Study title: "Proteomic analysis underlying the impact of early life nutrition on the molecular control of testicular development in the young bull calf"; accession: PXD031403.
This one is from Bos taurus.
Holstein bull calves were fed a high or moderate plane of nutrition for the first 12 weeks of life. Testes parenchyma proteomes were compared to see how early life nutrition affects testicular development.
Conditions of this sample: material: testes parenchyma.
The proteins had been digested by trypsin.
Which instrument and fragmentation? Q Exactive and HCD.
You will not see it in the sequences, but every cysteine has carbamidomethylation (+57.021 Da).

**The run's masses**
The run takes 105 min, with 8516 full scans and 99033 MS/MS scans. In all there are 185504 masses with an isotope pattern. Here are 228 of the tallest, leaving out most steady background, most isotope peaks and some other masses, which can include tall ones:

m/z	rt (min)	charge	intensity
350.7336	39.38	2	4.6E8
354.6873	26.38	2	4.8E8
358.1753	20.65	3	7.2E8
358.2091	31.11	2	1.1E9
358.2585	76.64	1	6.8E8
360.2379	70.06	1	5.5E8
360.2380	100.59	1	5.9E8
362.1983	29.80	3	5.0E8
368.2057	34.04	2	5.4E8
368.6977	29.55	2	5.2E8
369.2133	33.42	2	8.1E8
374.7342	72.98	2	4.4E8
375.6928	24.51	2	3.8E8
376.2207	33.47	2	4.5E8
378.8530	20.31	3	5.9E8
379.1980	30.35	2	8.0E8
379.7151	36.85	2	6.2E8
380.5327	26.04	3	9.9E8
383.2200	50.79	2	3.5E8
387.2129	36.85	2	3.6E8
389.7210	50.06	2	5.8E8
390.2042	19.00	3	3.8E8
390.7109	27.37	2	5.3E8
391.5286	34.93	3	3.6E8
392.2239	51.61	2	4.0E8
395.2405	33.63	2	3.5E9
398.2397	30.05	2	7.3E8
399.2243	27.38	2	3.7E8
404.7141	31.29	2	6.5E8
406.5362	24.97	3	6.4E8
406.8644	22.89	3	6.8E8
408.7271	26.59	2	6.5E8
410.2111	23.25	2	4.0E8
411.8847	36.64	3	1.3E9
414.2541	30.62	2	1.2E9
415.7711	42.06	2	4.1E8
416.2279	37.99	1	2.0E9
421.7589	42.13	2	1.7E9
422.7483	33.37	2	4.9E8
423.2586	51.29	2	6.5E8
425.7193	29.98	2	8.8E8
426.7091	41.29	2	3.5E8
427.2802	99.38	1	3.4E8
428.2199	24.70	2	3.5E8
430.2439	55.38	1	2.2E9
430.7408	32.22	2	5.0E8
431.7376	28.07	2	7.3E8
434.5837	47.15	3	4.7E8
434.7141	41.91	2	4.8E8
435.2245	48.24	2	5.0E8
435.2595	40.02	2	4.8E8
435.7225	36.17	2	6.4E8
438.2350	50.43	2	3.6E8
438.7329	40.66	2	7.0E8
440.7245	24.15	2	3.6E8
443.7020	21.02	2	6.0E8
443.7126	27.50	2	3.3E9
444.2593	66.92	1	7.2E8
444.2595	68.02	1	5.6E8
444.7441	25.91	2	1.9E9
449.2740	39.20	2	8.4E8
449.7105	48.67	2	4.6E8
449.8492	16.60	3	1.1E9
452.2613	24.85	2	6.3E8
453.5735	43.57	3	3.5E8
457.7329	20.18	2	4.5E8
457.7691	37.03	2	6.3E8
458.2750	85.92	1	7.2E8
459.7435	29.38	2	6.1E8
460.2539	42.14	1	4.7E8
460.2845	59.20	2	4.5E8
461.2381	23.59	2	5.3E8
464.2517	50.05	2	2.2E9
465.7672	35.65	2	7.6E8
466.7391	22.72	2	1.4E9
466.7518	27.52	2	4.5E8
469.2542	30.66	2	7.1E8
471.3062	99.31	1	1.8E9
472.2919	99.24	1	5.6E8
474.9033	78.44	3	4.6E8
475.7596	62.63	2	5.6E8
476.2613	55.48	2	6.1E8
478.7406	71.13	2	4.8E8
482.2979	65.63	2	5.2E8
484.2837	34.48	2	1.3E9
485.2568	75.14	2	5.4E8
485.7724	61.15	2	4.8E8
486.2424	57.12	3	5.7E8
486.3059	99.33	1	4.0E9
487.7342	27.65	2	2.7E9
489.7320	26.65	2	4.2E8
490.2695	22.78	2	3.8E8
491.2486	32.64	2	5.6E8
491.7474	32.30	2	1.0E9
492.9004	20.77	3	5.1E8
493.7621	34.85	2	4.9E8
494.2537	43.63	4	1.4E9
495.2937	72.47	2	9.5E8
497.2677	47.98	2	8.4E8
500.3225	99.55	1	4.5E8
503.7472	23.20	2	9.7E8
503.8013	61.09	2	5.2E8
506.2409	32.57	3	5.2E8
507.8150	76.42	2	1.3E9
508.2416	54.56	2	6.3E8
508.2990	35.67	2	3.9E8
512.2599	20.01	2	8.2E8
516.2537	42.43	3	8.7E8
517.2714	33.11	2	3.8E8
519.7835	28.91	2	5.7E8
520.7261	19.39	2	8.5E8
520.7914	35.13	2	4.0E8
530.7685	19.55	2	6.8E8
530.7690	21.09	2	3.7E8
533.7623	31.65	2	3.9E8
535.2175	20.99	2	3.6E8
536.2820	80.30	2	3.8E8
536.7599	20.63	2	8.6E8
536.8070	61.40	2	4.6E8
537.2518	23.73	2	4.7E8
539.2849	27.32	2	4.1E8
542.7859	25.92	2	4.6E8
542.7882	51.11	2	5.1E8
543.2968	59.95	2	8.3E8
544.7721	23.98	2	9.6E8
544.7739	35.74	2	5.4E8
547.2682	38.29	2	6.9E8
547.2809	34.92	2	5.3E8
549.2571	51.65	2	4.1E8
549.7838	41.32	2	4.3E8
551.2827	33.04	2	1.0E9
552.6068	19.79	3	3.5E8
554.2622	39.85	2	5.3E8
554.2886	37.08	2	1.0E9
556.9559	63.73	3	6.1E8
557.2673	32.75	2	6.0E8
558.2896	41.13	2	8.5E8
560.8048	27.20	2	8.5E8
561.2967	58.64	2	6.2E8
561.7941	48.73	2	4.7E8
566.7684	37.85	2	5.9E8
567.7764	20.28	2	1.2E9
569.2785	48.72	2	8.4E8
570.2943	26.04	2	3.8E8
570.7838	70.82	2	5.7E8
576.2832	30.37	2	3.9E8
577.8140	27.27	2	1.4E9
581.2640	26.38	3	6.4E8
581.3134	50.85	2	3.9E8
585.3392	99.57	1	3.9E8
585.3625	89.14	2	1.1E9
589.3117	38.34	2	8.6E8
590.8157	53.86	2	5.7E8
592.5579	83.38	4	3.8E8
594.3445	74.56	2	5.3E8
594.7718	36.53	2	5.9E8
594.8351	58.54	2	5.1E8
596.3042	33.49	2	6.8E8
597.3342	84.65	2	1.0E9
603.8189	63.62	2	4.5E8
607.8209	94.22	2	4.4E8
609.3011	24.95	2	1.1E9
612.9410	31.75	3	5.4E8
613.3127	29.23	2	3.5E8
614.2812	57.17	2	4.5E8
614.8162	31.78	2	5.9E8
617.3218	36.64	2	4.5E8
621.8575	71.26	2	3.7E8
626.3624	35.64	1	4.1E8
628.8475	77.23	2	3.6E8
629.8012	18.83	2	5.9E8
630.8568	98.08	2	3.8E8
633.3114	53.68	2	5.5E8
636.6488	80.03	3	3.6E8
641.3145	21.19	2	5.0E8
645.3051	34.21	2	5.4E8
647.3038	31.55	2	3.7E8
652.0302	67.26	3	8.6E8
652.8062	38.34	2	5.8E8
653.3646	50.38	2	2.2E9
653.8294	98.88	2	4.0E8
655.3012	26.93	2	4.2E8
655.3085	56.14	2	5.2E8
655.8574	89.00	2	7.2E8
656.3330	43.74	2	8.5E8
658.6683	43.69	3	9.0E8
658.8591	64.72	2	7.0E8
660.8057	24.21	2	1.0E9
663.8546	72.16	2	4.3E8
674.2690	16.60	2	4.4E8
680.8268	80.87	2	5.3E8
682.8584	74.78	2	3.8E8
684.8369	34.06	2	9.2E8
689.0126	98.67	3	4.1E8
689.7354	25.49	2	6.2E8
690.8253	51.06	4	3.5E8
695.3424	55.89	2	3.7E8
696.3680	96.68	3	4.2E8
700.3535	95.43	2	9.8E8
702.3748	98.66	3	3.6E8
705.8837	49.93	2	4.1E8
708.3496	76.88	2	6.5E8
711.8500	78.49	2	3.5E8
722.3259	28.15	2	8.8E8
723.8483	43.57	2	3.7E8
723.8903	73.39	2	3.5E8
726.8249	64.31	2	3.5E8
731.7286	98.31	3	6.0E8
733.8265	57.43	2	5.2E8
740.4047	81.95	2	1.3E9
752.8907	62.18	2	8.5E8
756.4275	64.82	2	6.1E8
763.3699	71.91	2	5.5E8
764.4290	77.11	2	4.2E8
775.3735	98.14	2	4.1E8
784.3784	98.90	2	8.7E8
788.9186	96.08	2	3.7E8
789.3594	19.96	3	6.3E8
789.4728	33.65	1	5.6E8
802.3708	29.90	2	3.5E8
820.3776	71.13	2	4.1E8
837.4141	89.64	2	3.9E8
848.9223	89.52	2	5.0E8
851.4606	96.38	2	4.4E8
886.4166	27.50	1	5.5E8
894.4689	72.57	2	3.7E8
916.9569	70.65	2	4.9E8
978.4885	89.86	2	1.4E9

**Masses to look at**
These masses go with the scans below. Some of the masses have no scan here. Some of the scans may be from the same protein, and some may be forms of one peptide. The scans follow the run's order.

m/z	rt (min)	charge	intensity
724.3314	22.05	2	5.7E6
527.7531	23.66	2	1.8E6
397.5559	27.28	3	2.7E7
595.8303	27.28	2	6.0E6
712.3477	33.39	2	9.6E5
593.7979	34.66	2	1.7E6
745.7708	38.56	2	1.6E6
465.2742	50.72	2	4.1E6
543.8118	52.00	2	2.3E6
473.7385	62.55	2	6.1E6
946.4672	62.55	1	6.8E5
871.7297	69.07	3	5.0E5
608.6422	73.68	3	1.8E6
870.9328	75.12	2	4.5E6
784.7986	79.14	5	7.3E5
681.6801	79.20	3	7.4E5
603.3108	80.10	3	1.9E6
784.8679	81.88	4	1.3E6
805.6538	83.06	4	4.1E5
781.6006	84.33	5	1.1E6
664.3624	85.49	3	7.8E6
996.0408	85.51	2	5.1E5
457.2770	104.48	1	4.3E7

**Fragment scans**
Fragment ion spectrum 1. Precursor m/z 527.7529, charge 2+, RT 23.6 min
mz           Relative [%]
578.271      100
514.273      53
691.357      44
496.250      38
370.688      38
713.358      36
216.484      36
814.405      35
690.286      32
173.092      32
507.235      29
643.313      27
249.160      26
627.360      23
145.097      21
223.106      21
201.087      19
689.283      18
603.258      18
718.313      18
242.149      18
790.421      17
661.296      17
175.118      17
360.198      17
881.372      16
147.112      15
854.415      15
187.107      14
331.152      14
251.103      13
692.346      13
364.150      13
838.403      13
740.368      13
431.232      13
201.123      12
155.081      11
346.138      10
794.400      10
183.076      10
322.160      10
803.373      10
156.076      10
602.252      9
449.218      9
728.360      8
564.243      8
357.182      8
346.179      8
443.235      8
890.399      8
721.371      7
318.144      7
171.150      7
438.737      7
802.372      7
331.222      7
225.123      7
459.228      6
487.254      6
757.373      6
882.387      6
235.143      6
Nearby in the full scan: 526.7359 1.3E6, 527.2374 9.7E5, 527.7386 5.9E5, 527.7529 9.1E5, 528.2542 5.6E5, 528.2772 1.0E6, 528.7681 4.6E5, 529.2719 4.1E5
Putative IDs:
#1 EAYIAM(+15.99)GQR	99%
From: General transcription factor IIE subunit 1 (GTF2E1, A6QLI8)
Assigned peaks:
175.118 → y1
360.198 → y3
507.235 → y4
578.271 → y5
691.357 → y6
346.179 → y6²⁺
854.415 → y7
201.087 → b2
364.150 → b3
443.235 → y4-CH4SO
514.273 → y5-CH4SO
627.360 → y6-CH4SO
790.421 → y7-CH4SO
183.076 → b2-H2O
346.138 → b3-H2O
459.228 → b4-H2O
173.092 → a2

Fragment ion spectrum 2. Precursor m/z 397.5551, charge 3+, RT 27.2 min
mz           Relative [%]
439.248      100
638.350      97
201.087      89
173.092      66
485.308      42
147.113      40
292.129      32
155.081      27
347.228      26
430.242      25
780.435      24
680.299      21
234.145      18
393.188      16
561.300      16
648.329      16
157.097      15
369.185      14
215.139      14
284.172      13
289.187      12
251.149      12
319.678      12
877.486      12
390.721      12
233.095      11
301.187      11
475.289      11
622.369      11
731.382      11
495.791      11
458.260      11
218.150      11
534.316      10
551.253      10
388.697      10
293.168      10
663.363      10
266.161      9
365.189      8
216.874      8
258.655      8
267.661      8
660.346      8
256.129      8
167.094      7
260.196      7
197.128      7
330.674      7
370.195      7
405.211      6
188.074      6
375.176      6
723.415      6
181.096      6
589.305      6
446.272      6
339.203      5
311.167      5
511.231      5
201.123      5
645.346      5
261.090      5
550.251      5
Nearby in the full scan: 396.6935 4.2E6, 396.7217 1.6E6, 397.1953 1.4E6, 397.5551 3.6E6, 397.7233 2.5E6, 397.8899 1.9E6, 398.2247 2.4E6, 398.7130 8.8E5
Putative IDs:
#1 AELPGTHPVAAK	99%
From: Uridine 5'-monophosphate synthase (UMPS, P31754)
Assigned peaks:
147.113 → y1
218.150 → y2
289.187 → y3
485.308 → y5
622.369 → y6
723.415 → y7
780.435 → y8
390.721 → y8²⁺
877.486 → y9
439.248 → y9²⁺
293.168 → y9³⁺
495.791 → y10²⁺
201.087 → b2
201.123 → y2-NH3
430.242 → y9-H2O²⁺
173.092 → a2
155.081 → int(PG)
197.128 → int(PV)
256.129 → int(PGT)
339.203 → int(PVAA)
393.188 → int(PGTH)
589.305 → int(PGTHPV)

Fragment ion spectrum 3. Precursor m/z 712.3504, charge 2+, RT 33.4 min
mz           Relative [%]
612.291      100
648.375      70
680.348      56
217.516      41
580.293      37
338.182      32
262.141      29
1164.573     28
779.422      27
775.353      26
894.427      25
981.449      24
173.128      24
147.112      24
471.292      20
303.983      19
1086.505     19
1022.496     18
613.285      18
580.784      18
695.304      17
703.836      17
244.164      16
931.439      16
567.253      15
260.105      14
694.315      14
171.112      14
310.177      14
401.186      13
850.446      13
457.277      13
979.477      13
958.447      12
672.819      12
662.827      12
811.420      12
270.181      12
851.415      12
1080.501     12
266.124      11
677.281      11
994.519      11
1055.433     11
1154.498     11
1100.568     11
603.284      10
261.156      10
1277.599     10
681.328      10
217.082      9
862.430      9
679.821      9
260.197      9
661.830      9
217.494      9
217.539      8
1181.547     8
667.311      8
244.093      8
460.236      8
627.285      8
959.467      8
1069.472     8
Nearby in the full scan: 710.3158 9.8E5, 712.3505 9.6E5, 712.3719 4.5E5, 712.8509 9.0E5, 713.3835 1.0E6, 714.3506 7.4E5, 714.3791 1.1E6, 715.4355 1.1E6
Putative IDs:
#1 TVHQM(+15.99)FSTTLDK	99%
From: Long-chain-fatty-acid--CoA ligase ACSBG1 (ACSBG1, Q2KHW5)
Assigned peaks:
147.112 → y1
262.141 → y2
811.420 → y7
958.447 → y8
1086.505 → y9
612.291 → y10²⁺
661.830 → y11²⁺
338.182 → b3
613.285 → b5
1277.599 → b11
1069.472 → y9-NH3
580.293 → y10-CH4SO²⁺
603.284 → y10-H2O²⁺
173.128 → a2
680.348 → precursor-CH4SO²⁺
703.836 → precursor-NH3²⁺

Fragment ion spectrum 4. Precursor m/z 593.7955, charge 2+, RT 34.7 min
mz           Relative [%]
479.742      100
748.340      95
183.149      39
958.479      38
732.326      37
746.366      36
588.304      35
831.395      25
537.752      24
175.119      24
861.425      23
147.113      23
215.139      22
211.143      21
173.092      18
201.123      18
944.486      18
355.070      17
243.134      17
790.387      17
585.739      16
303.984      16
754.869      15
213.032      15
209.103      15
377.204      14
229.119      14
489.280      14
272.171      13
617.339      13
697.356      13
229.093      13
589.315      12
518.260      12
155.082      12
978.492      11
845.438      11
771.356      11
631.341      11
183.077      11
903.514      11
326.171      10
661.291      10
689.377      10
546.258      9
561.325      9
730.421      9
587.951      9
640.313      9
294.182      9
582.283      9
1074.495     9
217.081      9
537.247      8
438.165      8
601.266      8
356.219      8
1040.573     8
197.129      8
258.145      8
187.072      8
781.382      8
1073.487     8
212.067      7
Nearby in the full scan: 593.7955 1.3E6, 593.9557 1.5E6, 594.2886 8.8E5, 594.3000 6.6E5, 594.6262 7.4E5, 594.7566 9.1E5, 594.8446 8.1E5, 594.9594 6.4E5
Putative IDs:
#1 IDPICSQTPR	99%
From: Long-chain-fatty-acid--CoA ligase ACSBG1 (ACSBG1, Q2KHW5)
Assigned peaks:
175.119 → y1
272.171 → y2
588.304 → y5
748.340 → y6
861.425 → y7
958.479 → y8
479.742 → y8²⁺
229.119 → b2
326.171 → b3
201.123 → a2
Apparently also in the isolation window: EAADSEHHTLQALTEK (3+), giving y1 147.113, y3 377.204, y5 561.325, y8 903.514, y9 1040.573

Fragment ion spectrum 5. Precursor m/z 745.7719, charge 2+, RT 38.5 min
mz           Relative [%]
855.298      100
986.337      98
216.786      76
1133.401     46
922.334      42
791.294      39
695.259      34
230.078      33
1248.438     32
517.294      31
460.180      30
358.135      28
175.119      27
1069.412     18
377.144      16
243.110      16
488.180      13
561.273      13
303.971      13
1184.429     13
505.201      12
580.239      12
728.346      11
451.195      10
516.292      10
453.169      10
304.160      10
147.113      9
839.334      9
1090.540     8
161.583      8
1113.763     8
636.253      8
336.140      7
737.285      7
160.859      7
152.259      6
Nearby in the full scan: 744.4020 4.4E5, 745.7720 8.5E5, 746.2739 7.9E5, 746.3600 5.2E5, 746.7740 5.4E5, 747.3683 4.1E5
Putative IDs:
#1 GANDFMCDEM(+15.99)ER	99%
From: T-complex protein 1 subunit alpha (TCP1, Q32L40)
Assigned peaks:
175.119 → y1
304.160 → y2
451.195 → y3
580.239 → y4
695.259 → y5
855.298 → y6
986.337 → y7
1133.401 → y8
1248.438 → y9
243.110 → b3
358.135 → b4
505.201 → b5
636.253 → b6
791.294 → y6-CH4SO
922.334 → y7-CH4SO
1069.412 → y8-CH4SO
1184.429 → y9-CH4SO
488.180 → b5-NH3
230.078 → int(ND)
377.144 → int(NDF)

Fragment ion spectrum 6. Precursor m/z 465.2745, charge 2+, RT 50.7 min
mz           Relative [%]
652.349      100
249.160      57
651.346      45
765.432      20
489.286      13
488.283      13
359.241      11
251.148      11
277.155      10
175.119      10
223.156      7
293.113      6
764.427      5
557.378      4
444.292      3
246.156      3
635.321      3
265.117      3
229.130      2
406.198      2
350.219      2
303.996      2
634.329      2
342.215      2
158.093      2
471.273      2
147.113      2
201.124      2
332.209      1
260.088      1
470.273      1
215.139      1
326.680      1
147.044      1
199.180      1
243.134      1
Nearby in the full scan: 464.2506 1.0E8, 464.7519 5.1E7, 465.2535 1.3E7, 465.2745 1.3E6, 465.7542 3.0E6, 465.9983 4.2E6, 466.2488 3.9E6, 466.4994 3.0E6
Putative IDs:
#1 GSDIIIVGR	85%
#2 LKEAEIAR	5%
Another sequence also explains some of the peaks.
From: Uridine 5'-monophosphate synthase (UMPS, P31754)
Assigned peaks under the best match:
175.119 → y1
444.292 → y4
557.378 → y5
260.088 → b3
158.093 → y1-NH3

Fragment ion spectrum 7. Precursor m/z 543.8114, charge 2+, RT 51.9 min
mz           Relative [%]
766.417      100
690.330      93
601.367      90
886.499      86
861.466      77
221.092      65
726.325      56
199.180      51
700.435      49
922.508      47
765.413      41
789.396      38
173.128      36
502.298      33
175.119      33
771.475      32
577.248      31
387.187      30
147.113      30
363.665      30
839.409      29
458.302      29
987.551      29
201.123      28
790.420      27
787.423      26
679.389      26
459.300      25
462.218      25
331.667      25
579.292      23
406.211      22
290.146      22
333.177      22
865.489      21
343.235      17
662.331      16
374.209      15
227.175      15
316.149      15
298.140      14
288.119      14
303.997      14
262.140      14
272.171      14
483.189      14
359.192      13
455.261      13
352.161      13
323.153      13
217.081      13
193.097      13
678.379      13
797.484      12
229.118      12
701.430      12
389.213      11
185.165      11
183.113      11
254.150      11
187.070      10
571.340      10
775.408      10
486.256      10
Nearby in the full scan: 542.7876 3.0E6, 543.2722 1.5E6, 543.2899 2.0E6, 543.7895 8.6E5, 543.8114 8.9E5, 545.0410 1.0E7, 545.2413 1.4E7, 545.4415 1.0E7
Putative IDs:
#1 VTDAVVLVDR	99%
From: Uridine 5'-monophosphate synthase (UMPS, P31754)
Assigned peaks:
175.119 → y1
290.146 → y2
389.213 → y3
502.298 → y4
601.367 → y5
700.435 → y6
771.475 → y7
886.499 → y8
987.551 → y9
201.123 → b2
316.149 → b3
387.187 → b4
486.256 → b5
797.484 → b8
183.113 → b2-H2O
298.140 → b3-H2O
173.128 → a2
359.192 → a4
288.119 → int(TDA)
Apparently also in the isolation window: VDHVQM(+15.99)IVLDEADK (3+), giving y1 147.113, y2 262.140, y3 333.177, b3 352.161, y4 462.218, y5 577.248, b5 579.292, y6 690.330, b6 726.325, y7 789.396, b7 839.409

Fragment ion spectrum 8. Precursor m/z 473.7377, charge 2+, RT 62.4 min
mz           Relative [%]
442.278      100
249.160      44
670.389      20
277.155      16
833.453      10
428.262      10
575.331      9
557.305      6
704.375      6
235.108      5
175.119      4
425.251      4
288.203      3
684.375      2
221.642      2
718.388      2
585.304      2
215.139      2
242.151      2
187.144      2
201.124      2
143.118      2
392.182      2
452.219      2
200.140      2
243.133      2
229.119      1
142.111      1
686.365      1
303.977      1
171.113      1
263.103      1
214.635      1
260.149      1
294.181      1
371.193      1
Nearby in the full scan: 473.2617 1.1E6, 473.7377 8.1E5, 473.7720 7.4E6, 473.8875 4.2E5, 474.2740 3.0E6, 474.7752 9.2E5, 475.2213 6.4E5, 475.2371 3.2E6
Putative IDs:
#1 DFVYQFK	90%
From: BoLa class II histocompatibility antigen, DQB*0101 beta chain (BoLA-DQB, Q9TVC8)
Assigned peaks:
294.181 → y2
585.304 → y4
684.375 → y5
263.103 → b2
277.155 → y2-NH3
235.108 → a2

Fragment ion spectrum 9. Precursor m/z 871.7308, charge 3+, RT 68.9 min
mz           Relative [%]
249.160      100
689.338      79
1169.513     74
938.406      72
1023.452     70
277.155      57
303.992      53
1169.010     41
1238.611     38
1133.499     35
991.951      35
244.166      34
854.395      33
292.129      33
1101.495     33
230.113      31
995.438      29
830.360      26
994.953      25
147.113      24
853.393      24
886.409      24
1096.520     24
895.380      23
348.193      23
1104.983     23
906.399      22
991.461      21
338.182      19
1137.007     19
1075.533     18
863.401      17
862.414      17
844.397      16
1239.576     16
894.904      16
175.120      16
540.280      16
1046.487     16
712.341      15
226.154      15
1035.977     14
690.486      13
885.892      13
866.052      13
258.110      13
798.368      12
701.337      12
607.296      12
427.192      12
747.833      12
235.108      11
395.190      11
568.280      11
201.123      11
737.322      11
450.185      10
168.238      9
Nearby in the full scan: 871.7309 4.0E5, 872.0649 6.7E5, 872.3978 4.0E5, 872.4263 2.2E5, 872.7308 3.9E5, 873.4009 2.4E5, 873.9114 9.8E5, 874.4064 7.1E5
Putative IDs:
#1 LYAGYGLSETSGPHFM(+15.99)SSPYNYR	99%
From: Long-chain-fatty-acid--CoA ligase ACSBG1 (ACSBG1, Q2KHW5)
Assigned peaks:
175.120 → y1
338.182 → y2
712.341 → y5
886.409 → y7
830.360 → y14²⁺
938.406 → y16²⁺
994.953 → y17²⁺
1023.452 → y18²⁺
1104.983 → y19²⁺
1133.499 → y20²⁺
1169.010 → y21²⁺
277.155 → b2
348.193 → b3
568.280 → b5
798.368 → y14-CH4SO²⁺
885.892 → y15-H2O²⁺
906.399 → y16-CH4SO²⁺
991.461 → y18-CH4SO²⁺
1101.495 → y20-CH4SO²⁺
607.296 → b6-H2O
249.160 → a2
540.280 → a5
866.052 → precursor-NH3³⁺
292.129 → int(YAG)
1169.513 → y21²⁺ M+1

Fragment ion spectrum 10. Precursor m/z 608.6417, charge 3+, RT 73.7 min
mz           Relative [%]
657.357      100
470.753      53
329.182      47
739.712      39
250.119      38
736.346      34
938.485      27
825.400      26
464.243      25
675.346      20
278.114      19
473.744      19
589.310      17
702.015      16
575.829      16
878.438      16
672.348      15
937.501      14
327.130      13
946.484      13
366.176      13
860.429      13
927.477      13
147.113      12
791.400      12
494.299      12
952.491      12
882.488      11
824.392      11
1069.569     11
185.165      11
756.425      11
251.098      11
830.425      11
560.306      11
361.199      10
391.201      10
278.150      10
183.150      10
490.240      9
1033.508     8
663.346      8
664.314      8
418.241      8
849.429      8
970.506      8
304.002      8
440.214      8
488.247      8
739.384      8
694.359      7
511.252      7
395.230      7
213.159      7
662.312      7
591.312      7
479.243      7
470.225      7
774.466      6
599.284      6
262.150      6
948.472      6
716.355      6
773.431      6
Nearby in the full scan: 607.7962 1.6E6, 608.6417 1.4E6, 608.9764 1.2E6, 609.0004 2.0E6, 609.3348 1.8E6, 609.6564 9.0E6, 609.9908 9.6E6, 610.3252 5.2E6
Putative IDs:
#1 VEHPSLQSPIM(+15.99)VEWR	99%
From: BoLa class II histocompatibility antigen, DQB*0101 beta chain (BoLA-DQB, Q9TVC8)
Assigned peaks:
361.199 → y2
490.240 → y3
589.310 → y4
736.346 → y5
849.429 → y6
946.484 → y7
473.744 → y7²⁺
1033.508 → y8
366.176 → b3
663.346 → b6
791.400 → b7
878.438 → b8
488.247 → b9²⁺
825.400 → b14²⁺
882.488 → y7-CH4SO
672.348 → y11-H2O²⁺
860.429 → b8-H2O
479.243 → b9-H2O²⁺
329.182 → int(SLQ)

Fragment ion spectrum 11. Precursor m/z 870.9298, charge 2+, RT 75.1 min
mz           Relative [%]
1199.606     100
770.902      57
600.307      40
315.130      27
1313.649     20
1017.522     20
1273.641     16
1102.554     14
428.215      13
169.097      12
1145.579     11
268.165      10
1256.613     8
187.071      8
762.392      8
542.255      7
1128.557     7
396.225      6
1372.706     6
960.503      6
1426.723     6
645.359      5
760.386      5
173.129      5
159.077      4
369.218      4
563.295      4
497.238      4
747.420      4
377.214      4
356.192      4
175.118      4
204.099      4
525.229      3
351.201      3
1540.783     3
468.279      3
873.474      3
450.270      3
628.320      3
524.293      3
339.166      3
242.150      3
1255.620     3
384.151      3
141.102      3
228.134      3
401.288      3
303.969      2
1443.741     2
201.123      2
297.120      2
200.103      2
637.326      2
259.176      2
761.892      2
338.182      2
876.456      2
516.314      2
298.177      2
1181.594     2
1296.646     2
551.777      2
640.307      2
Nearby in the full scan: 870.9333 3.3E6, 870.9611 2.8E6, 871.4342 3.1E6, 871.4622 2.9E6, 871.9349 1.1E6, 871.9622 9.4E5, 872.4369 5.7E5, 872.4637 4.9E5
Putative IDs:
#1 DAQLNPPEEALWTTR	99%
From: Long-chain-fatty-acid--CoA ligase ACSBG1 (ACSBG1, Q2KHW5)
Assigned peaks:
175.118 → y1
377.214 → y3
563.295 → y4
747.420 → y6
876.456 → y7
1102.554 → y9
551.777 → y9²⁺
1199.606 → y10
600.307 → y10²⁺
1313.649 → y11
1426.723 → y12
187.071 → b2
315.130 → b3
428.215 → b4
542.255 → b5
1181.594 → y10-H2O
297.120 → b3-H2O
525.229 → b5-NH3
159.077 → a2
200.103 → int(AQ)
228.134 → int(LN)
242.150 → int(QL)
356.192 → int(QLN)
Apparently also in the isolation window: SLPAVQQGSLDEDLIR (2+), giving b2 201.123, b3 298.177, y3 401.288, b5 468.279, y4 516.314, y5 645.359, y6 760.386, y8 960.503, y9 1017.522, y10 1145.579, y11 1273.641, y12 1372.706, y13 1443.741

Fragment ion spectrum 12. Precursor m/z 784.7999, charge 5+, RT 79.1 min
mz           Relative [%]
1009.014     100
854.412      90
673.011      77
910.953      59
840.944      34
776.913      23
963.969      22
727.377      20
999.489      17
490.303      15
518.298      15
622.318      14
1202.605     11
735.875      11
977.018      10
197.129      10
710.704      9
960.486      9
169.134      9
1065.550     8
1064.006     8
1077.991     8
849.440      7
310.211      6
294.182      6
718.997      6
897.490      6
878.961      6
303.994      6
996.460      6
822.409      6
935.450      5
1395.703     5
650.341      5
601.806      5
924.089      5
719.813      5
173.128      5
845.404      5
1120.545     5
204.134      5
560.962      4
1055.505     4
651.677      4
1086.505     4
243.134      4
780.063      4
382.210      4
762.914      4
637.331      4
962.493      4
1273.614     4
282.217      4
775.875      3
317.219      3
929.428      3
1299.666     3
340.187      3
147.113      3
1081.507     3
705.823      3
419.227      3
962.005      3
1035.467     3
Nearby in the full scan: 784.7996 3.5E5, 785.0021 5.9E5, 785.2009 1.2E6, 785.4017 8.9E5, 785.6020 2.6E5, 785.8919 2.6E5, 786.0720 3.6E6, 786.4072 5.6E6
Putative IDs:
#1 VSM(+15.99)KPEFLHLTPGVQLEAGGDNLGQQYHSPQEVIGK	90%
From: Uridine 5'-monophosphate synthase (UMPS, P31754)
Assigned peaks:
147.113 → y1
204.134 → y2
317.219 → y3
735.875 → y13²⁺
849.440 → y15²⁺
935.450 → y17²⁺
963.969 → y18²⁺
999.489 → y19²⁺
1064.006 → y20²⁺
1120.545 → y21²⁺
1299.666 → b11
650.341 → b11²⁺
727.377 → b13²⁺
776.913 → b14²⁺
840.944 → b15²⁺
560.962 → b15³⁺
897.490 → b16²⁺
962.005 → b17²⁺
1395.703 → y12-H2O
1055.505 → y20-NH3²⁺
382.210 → int(PGVQ)

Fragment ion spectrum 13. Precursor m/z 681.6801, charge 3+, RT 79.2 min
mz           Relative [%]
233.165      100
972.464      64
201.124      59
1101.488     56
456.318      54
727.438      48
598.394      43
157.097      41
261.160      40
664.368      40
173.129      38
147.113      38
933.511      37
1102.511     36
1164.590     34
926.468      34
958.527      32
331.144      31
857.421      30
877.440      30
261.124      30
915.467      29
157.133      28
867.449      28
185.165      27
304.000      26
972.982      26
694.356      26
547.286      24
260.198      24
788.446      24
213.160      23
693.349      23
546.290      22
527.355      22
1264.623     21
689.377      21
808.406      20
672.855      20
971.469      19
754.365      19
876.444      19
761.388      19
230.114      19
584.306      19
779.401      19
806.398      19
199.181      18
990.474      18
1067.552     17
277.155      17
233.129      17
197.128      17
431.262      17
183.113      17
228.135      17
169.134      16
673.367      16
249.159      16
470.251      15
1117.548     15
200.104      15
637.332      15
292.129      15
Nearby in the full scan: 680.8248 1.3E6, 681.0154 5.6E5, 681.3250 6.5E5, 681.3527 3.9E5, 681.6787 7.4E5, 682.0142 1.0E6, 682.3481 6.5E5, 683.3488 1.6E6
Putative IDs:
#1 VGADLSHVFCTQ(+0.98)EAAPVIK	98%
From: ATP-dependent (S)-NAD(P)H-hydrate dehydratase (NAXD, E1BNQ4)
Assigned peaks:
147.113 → y1
260.198 → y2
456.318 → y4
527.355 → y5
598.394 → y6
727.438 → y7
1117.548 → y10
1264.623 → y11
972.464 → y18²⁺
157.097 → b2
228.135 → b3
779.401 → b8
926.468 → b9
761.388 → b8-H2O

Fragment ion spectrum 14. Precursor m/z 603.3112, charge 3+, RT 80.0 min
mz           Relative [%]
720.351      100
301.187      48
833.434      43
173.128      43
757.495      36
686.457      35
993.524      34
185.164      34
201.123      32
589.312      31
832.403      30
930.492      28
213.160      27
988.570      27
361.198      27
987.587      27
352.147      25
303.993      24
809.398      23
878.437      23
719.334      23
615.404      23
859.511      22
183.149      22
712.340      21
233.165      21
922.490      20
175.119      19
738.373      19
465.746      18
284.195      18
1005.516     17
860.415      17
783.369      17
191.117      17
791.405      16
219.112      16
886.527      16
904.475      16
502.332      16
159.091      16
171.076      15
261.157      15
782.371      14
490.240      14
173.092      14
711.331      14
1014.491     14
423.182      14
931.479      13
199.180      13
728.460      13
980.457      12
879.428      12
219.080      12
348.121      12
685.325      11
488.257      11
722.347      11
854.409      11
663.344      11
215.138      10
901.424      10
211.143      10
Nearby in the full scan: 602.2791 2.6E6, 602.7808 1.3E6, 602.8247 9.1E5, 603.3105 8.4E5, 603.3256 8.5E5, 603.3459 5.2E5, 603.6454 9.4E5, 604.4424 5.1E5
Relative to scan 10, this peptide measures about 15.99 Da lighter. Shared peaks include scan 10's b6, b7, b8, y2, y3 and y4. Moved by the same mass, divided by the ion's charge: that scan's y5 to 720.351, y6 to 833.434, y7 to 930.492, y7²⁺ to 465.746.
Putative IDs:
#1 VEHPSLQSPIMVEWR	99%
From: BoLa class II histocompatibility antigen, DQB*0101 beta chain (BoLA-DQB, Q9TVC8)
Assigned peaks:
175.119 → y1
361.198 → y2
490.240 → y3
589.312 → y4
720.351 → y5
833.434 → y6
930.492 → y7
465.746 → y7²⁺
663.344 → b6
791.405 → b7
878.437 → b8
860.415 → b8-H2O
201.123 → a2
159.091 → imm(W)

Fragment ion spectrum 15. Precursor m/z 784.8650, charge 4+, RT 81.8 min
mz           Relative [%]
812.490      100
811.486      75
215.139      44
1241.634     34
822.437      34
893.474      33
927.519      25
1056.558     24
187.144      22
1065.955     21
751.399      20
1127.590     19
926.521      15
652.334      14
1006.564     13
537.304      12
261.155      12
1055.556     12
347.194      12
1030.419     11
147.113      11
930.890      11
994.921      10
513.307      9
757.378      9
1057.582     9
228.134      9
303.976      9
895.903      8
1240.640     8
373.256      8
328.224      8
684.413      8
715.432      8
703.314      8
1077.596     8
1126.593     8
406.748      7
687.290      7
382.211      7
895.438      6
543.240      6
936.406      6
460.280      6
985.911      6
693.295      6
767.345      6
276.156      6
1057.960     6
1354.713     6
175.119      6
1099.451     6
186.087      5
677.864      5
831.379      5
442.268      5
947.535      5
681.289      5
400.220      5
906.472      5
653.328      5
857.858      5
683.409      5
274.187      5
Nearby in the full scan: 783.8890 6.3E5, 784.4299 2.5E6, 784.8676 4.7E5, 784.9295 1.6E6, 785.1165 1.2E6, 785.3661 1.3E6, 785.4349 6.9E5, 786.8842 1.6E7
Putative IDs: no peptide assigned
Part of the spectrum fits: TLINAEDPPMIVVR (2+), giving y1 175.119, b2 215.139, y2 274.187, b3 328.224, y3 373.256, b4 442.268, b5 513.307, b7 757.378, y7 811.486, y9 1055.556, y10 1126.593, y11 1240.640

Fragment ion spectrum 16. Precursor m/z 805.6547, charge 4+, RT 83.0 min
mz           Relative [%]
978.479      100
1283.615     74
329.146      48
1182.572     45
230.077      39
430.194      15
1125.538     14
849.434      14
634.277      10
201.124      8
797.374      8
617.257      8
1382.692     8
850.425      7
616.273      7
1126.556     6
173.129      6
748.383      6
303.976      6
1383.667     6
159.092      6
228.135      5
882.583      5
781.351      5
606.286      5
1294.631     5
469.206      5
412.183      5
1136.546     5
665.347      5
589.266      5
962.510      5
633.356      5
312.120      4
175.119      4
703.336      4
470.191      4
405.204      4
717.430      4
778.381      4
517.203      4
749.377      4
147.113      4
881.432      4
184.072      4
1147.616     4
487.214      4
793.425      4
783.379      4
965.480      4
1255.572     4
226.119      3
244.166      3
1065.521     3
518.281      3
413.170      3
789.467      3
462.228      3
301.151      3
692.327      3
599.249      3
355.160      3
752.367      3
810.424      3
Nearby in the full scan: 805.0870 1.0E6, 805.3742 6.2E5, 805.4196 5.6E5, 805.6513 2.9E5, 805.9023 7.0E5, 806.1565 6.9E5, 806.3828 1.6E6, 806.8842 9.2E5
Putative IDs:
#1 AAPQESLLDASLGTTQENVGTSSLTDGQTLSK	60%
From: Long-chain-fatty-acid--CoA ligase ACSBG1 (ACSBG1, Q2KHW5), if the peptide is right
Assigned peaks:
147.113 → y1
633.356 → y6
748.383 → y7
849.434 → y8
962.510 → y9
1294.631 → y13
810.424 → b8
978.479 → b10-H2O
1065.521 → b11-H2O
355.160 → int(PQE)
Apparently also in the isolation window: NDVTGFPSEFLEEK (2+), giving b2 230.077, b3 329.146, b4 430.194, b5 487.214, y4 518.281, y5 665.347, y9 1125.538, y10 1182.572, y11 1283.615

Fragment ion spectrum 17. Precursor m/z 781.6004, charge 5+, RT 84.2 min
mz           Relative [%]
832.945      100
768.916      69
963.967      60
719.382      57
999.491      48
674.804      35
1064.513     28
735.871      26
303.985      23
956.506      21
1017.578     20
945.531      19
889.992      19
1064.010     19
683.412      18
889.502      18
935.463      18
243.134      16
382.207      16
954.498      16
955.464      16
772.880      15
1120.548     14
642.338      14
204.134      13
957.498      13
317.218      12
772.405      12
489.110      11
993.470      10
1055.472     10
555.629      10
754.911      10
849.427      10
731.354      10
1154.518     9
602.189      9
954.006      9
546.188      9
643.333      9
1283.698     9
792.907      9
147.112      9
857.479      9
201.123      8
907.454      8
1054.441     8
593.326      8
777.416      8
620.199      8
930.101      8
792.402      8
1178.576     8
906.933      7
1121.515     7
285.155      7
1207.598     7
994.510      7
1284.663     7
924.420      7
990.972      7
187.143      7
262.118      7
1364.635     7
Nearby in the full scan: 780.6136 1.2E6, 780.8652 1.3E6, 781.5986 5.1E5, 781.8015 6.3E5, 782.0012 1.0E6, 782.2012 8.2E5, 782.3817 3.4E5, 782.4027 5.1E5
Compared with scan 12, the neutral mass is about 16.00 Da lighter. The peaks in common include that scan's y3, y13²⁺, y15²⁺, y17²⁺, y18²⁺, y19²⁺, y20²⁺ and y21²⁺. Shifted by that mass, divided by the ion's charge: scan 12's b11²⁺ to 642.338, b13²⁺ to 719.382, b14²⁺ to 768.916, b15²⁺ to 832.945, b15³⁺ to 555.629.
Putative IDs:
#1 VSMKPEFLHLTPGVQLEAGGDNLGQQYHSPQEVIGK	90%
From: Uridine 5'-monophosphate synthase (UMPS, P31754)
Assigned peaks:
147.112 → y1
204.134 → y2
317.218 → y3
857.479 → y8
643.333 → y11²⁺
735.871 → y13²⁺
792.402 → y14²⁺
849.427 → y15²⁺
906.933 → y16²⁺
935.463 → y17²⁺
963.967 → y18²⁺
999.491 → y19²⁺
1064.010 → y20²⁺
1120.548 → y21²⁺
1283.698 → b11
642.338 → b11²⁺
719.382 → b13²⁺
768.916 → b14²⁺
832.945 → b15²⁺
555.629 → b15³⁺
889.502 → b16²⁺
593.326 → b16³⁺
954.006 → b17²⁺
955.464 → y18-NH3²⁺
990.972 → y19-NH3²⁺
243.134 → int(LE)
285.155 → int(GVQ)
382.207 → int(PGVQ)
792.907 → y14²⁺ M+1
1064.513 → y20²⁺ M+1

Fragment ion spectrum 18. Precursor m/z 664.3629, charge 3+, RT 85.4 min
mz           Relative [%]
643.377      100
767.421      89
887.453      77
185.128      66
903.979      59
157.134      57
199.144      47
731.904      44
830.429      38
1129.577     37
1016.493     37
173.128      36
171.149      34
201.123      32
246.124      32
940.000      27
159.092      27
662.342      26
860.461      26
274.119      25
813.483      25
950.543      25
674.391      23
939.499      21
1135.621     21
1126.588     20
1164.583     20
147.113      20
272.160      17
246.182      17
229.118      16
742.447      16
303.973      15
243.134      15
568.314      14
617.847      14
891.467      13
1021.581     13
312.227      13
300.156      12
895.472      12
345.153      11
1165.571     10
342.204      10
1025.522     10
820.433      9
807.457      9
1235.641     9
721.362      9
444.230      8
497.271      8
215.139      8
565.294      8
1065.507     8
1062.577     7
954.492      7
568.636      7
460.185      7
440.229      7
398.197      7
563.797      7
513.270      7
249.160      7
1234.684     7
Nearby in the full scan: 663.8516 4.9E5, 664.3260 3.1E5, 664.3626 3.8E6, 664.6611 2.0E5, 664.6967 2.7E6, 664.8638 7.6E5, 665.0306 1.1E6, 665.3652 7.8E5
Putative IDs:
#1 IASWADLVNAHAVPGSGVVK	99%
From: Uridine 5'-monophosphate synthase (UMPS, P31754)
Assigned peaks:
147.113 → y1
246.182 → y2
173.128 → y3²⁺
643.377 → y7
742.447 → y8
813.483 → y9
950.543 → y10
1021.581 → y11
1135.621 → y12
568.314 → y12²⁺
1234.684 → y13
617.847 → y13²⁺
674.391 → y14²⁺
731.904 → y15²⁺
767.421 → y16²⁺
860.461 → y17²⁺
903.979 → y18²⁺
939.499 → y19²⁺
185.128 → b2
272.160 → b3
895.472 → y18-NH3²⁺
440.229 → b4-H2O
157.134 → a2
171.149 → int(VV-CO)
199.144 → int(VV)
201.123 → int(DL-CO)
229.118 → int(DL)
246.124 → int(SW-CO)
274.119 → int(SW)
300.156 → int(ADL)
345.153 → int(ASW)
460.185 → int(SWAD)
497.271 → int(PGSGVV)
159.092 → imm(W)
940.000 → y19²⁺ M+1

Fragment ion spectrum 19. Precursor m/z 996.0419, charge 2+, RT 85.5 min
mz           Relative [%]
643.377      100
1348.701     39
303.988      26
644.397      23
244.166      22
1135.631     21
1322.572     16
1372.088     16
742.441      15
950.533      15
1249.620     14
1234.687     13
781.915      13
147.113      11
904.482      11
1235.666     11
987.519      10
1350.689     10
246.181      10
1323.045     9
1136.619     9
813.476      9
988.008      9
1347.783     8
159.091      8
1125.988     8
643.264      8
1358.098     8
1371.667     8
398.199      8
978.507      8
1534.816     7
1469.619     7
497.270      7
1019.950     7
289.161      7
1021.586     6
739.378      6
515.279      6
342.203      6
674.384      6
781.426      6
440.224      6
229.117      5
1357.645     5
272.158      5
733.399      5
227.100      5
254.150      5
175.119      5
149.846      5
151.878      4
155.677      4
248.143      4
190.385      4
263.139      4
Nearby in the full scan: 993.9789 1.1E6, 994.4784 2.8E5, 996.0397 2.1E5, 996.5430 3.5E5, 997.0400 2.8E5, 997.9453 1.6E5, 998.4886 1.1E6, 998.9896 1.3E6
The same neutral mass as scan 18, at another charge and at about the same time. The peaks in common include scan 18's y7, y8, y9, y10, y11, y12, y13 and y14²⁺.
Putative IDs:
#1 IASWADLVNAHAVPGSGVVK	99%
From: Uridine 5'-monophosphate synthase (UMPS, P31754)
Assigned peaks:
147.113 → y1
246.181 → y2
643.377 → y7
742.441 → y8
813.476 → y9
950.533 → y10
1021.586 → y11
1135.631 → y12
1234.687 → y13
1347.783 → y14
674.384 → y14²⁺
272.158 → b3
1249.620 → b12
1348.701 → b13
254.150 → b3-H2O
440.224 → b4-H2O
739.378 → b7-H2O
244.166 → a3
987.519 → precursor-NH3²⁺
229.117 → int(DL)
398.199 → int(PGSGV)
497.270 → int(PGSGVV)
159.091 → imm(W)

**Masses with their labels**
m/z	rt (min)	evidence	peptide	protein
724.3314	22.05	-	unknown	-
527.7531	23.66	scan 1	EAYIAM(+15.99)GQR	GTF2E1
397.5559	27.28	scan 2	AELPGTHPVAAK	UMPS
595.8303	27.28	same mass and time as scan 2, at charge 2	AELPGTHPVAAK	UMPS
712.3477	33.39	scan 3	TVHQM(+15.99)FSTTLDK	ACSBG1
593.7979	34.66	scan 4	IDPICSQTPR	ACSBG1
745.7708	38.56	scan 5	GANDFMCDEM(+15.99)ER	TCP1
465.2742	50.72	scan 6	GSDIIIVGR	UMPS
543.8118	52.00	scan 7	VTDAVVLVDR	UMPS
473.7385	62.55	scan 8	DFVYQFK	BoLA-DQB
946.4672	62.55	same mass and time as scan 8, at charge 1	DFVYQFK	BoLA-DQB
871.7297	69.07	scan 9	LYAGYGLSETSGPHFM(+15.99)SSPYNYR	ACSBG1
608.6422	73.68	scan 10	VEHPSLQSPIM(+15.99)VEWR	BoLA-DQB
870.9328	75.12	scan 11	DAQLNPPEEALWTTR	ACSBG1
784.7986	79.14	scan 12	VSM(+15.99)KPEFLHLTPGVQLEAGGDNLGQQYHSPQEVIGK	UMPS
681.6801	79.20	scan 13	VGADLSHVFCTQ(+0.98)EAAPVIK	NAXD
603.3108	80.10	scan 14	VEHPSLQSPIMVEWR	BoLA-DQB
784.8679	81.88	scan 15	unknown	-
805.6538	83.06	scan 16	AAPQESLLDASLGTTQENVGTSSLTDGQTLSK (uncertain)	ACSBG1, if the peptide is right
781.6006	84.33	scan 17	VSMKPEFLHLTPGVQLEAGGDNLGQQYHSPQEVIGK	UMPS
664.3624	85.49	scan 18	IASWADLVNAHAVPGSGVVK	UMPS
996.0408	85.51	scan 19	IASWADLVNAHAVPGSGVVK	UMPS
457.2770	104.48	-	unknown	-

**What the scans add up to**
- Scans 2, 6, 7, 12, 17, 18 and 19: 5 peptides of Uridine 5'-monophosphate synthase (UMPS, P31754). These scans cover residues 146-155, 231-242, 333-352, 406-441 and 443-451 of its 480 residues.
- Scans 3, 4, 9 and 11: 4 peptides of Long-chain-fatty-acid--CoA ligase ACSBG1 (ACSBG1, Q2KHW5). These scans cover residues 54-68, 77-98 and 453-475 of its 726 residues. Scan 16 may belong here too.
- Scans 8, 10 and 14: 2 peptides of BoLa class II histocompatibility antigen, DQB*0101 beta chain (BoLA-DQB, Q9TVC8). These scans cover residues 38-44 and 207-221 of its 261 residues.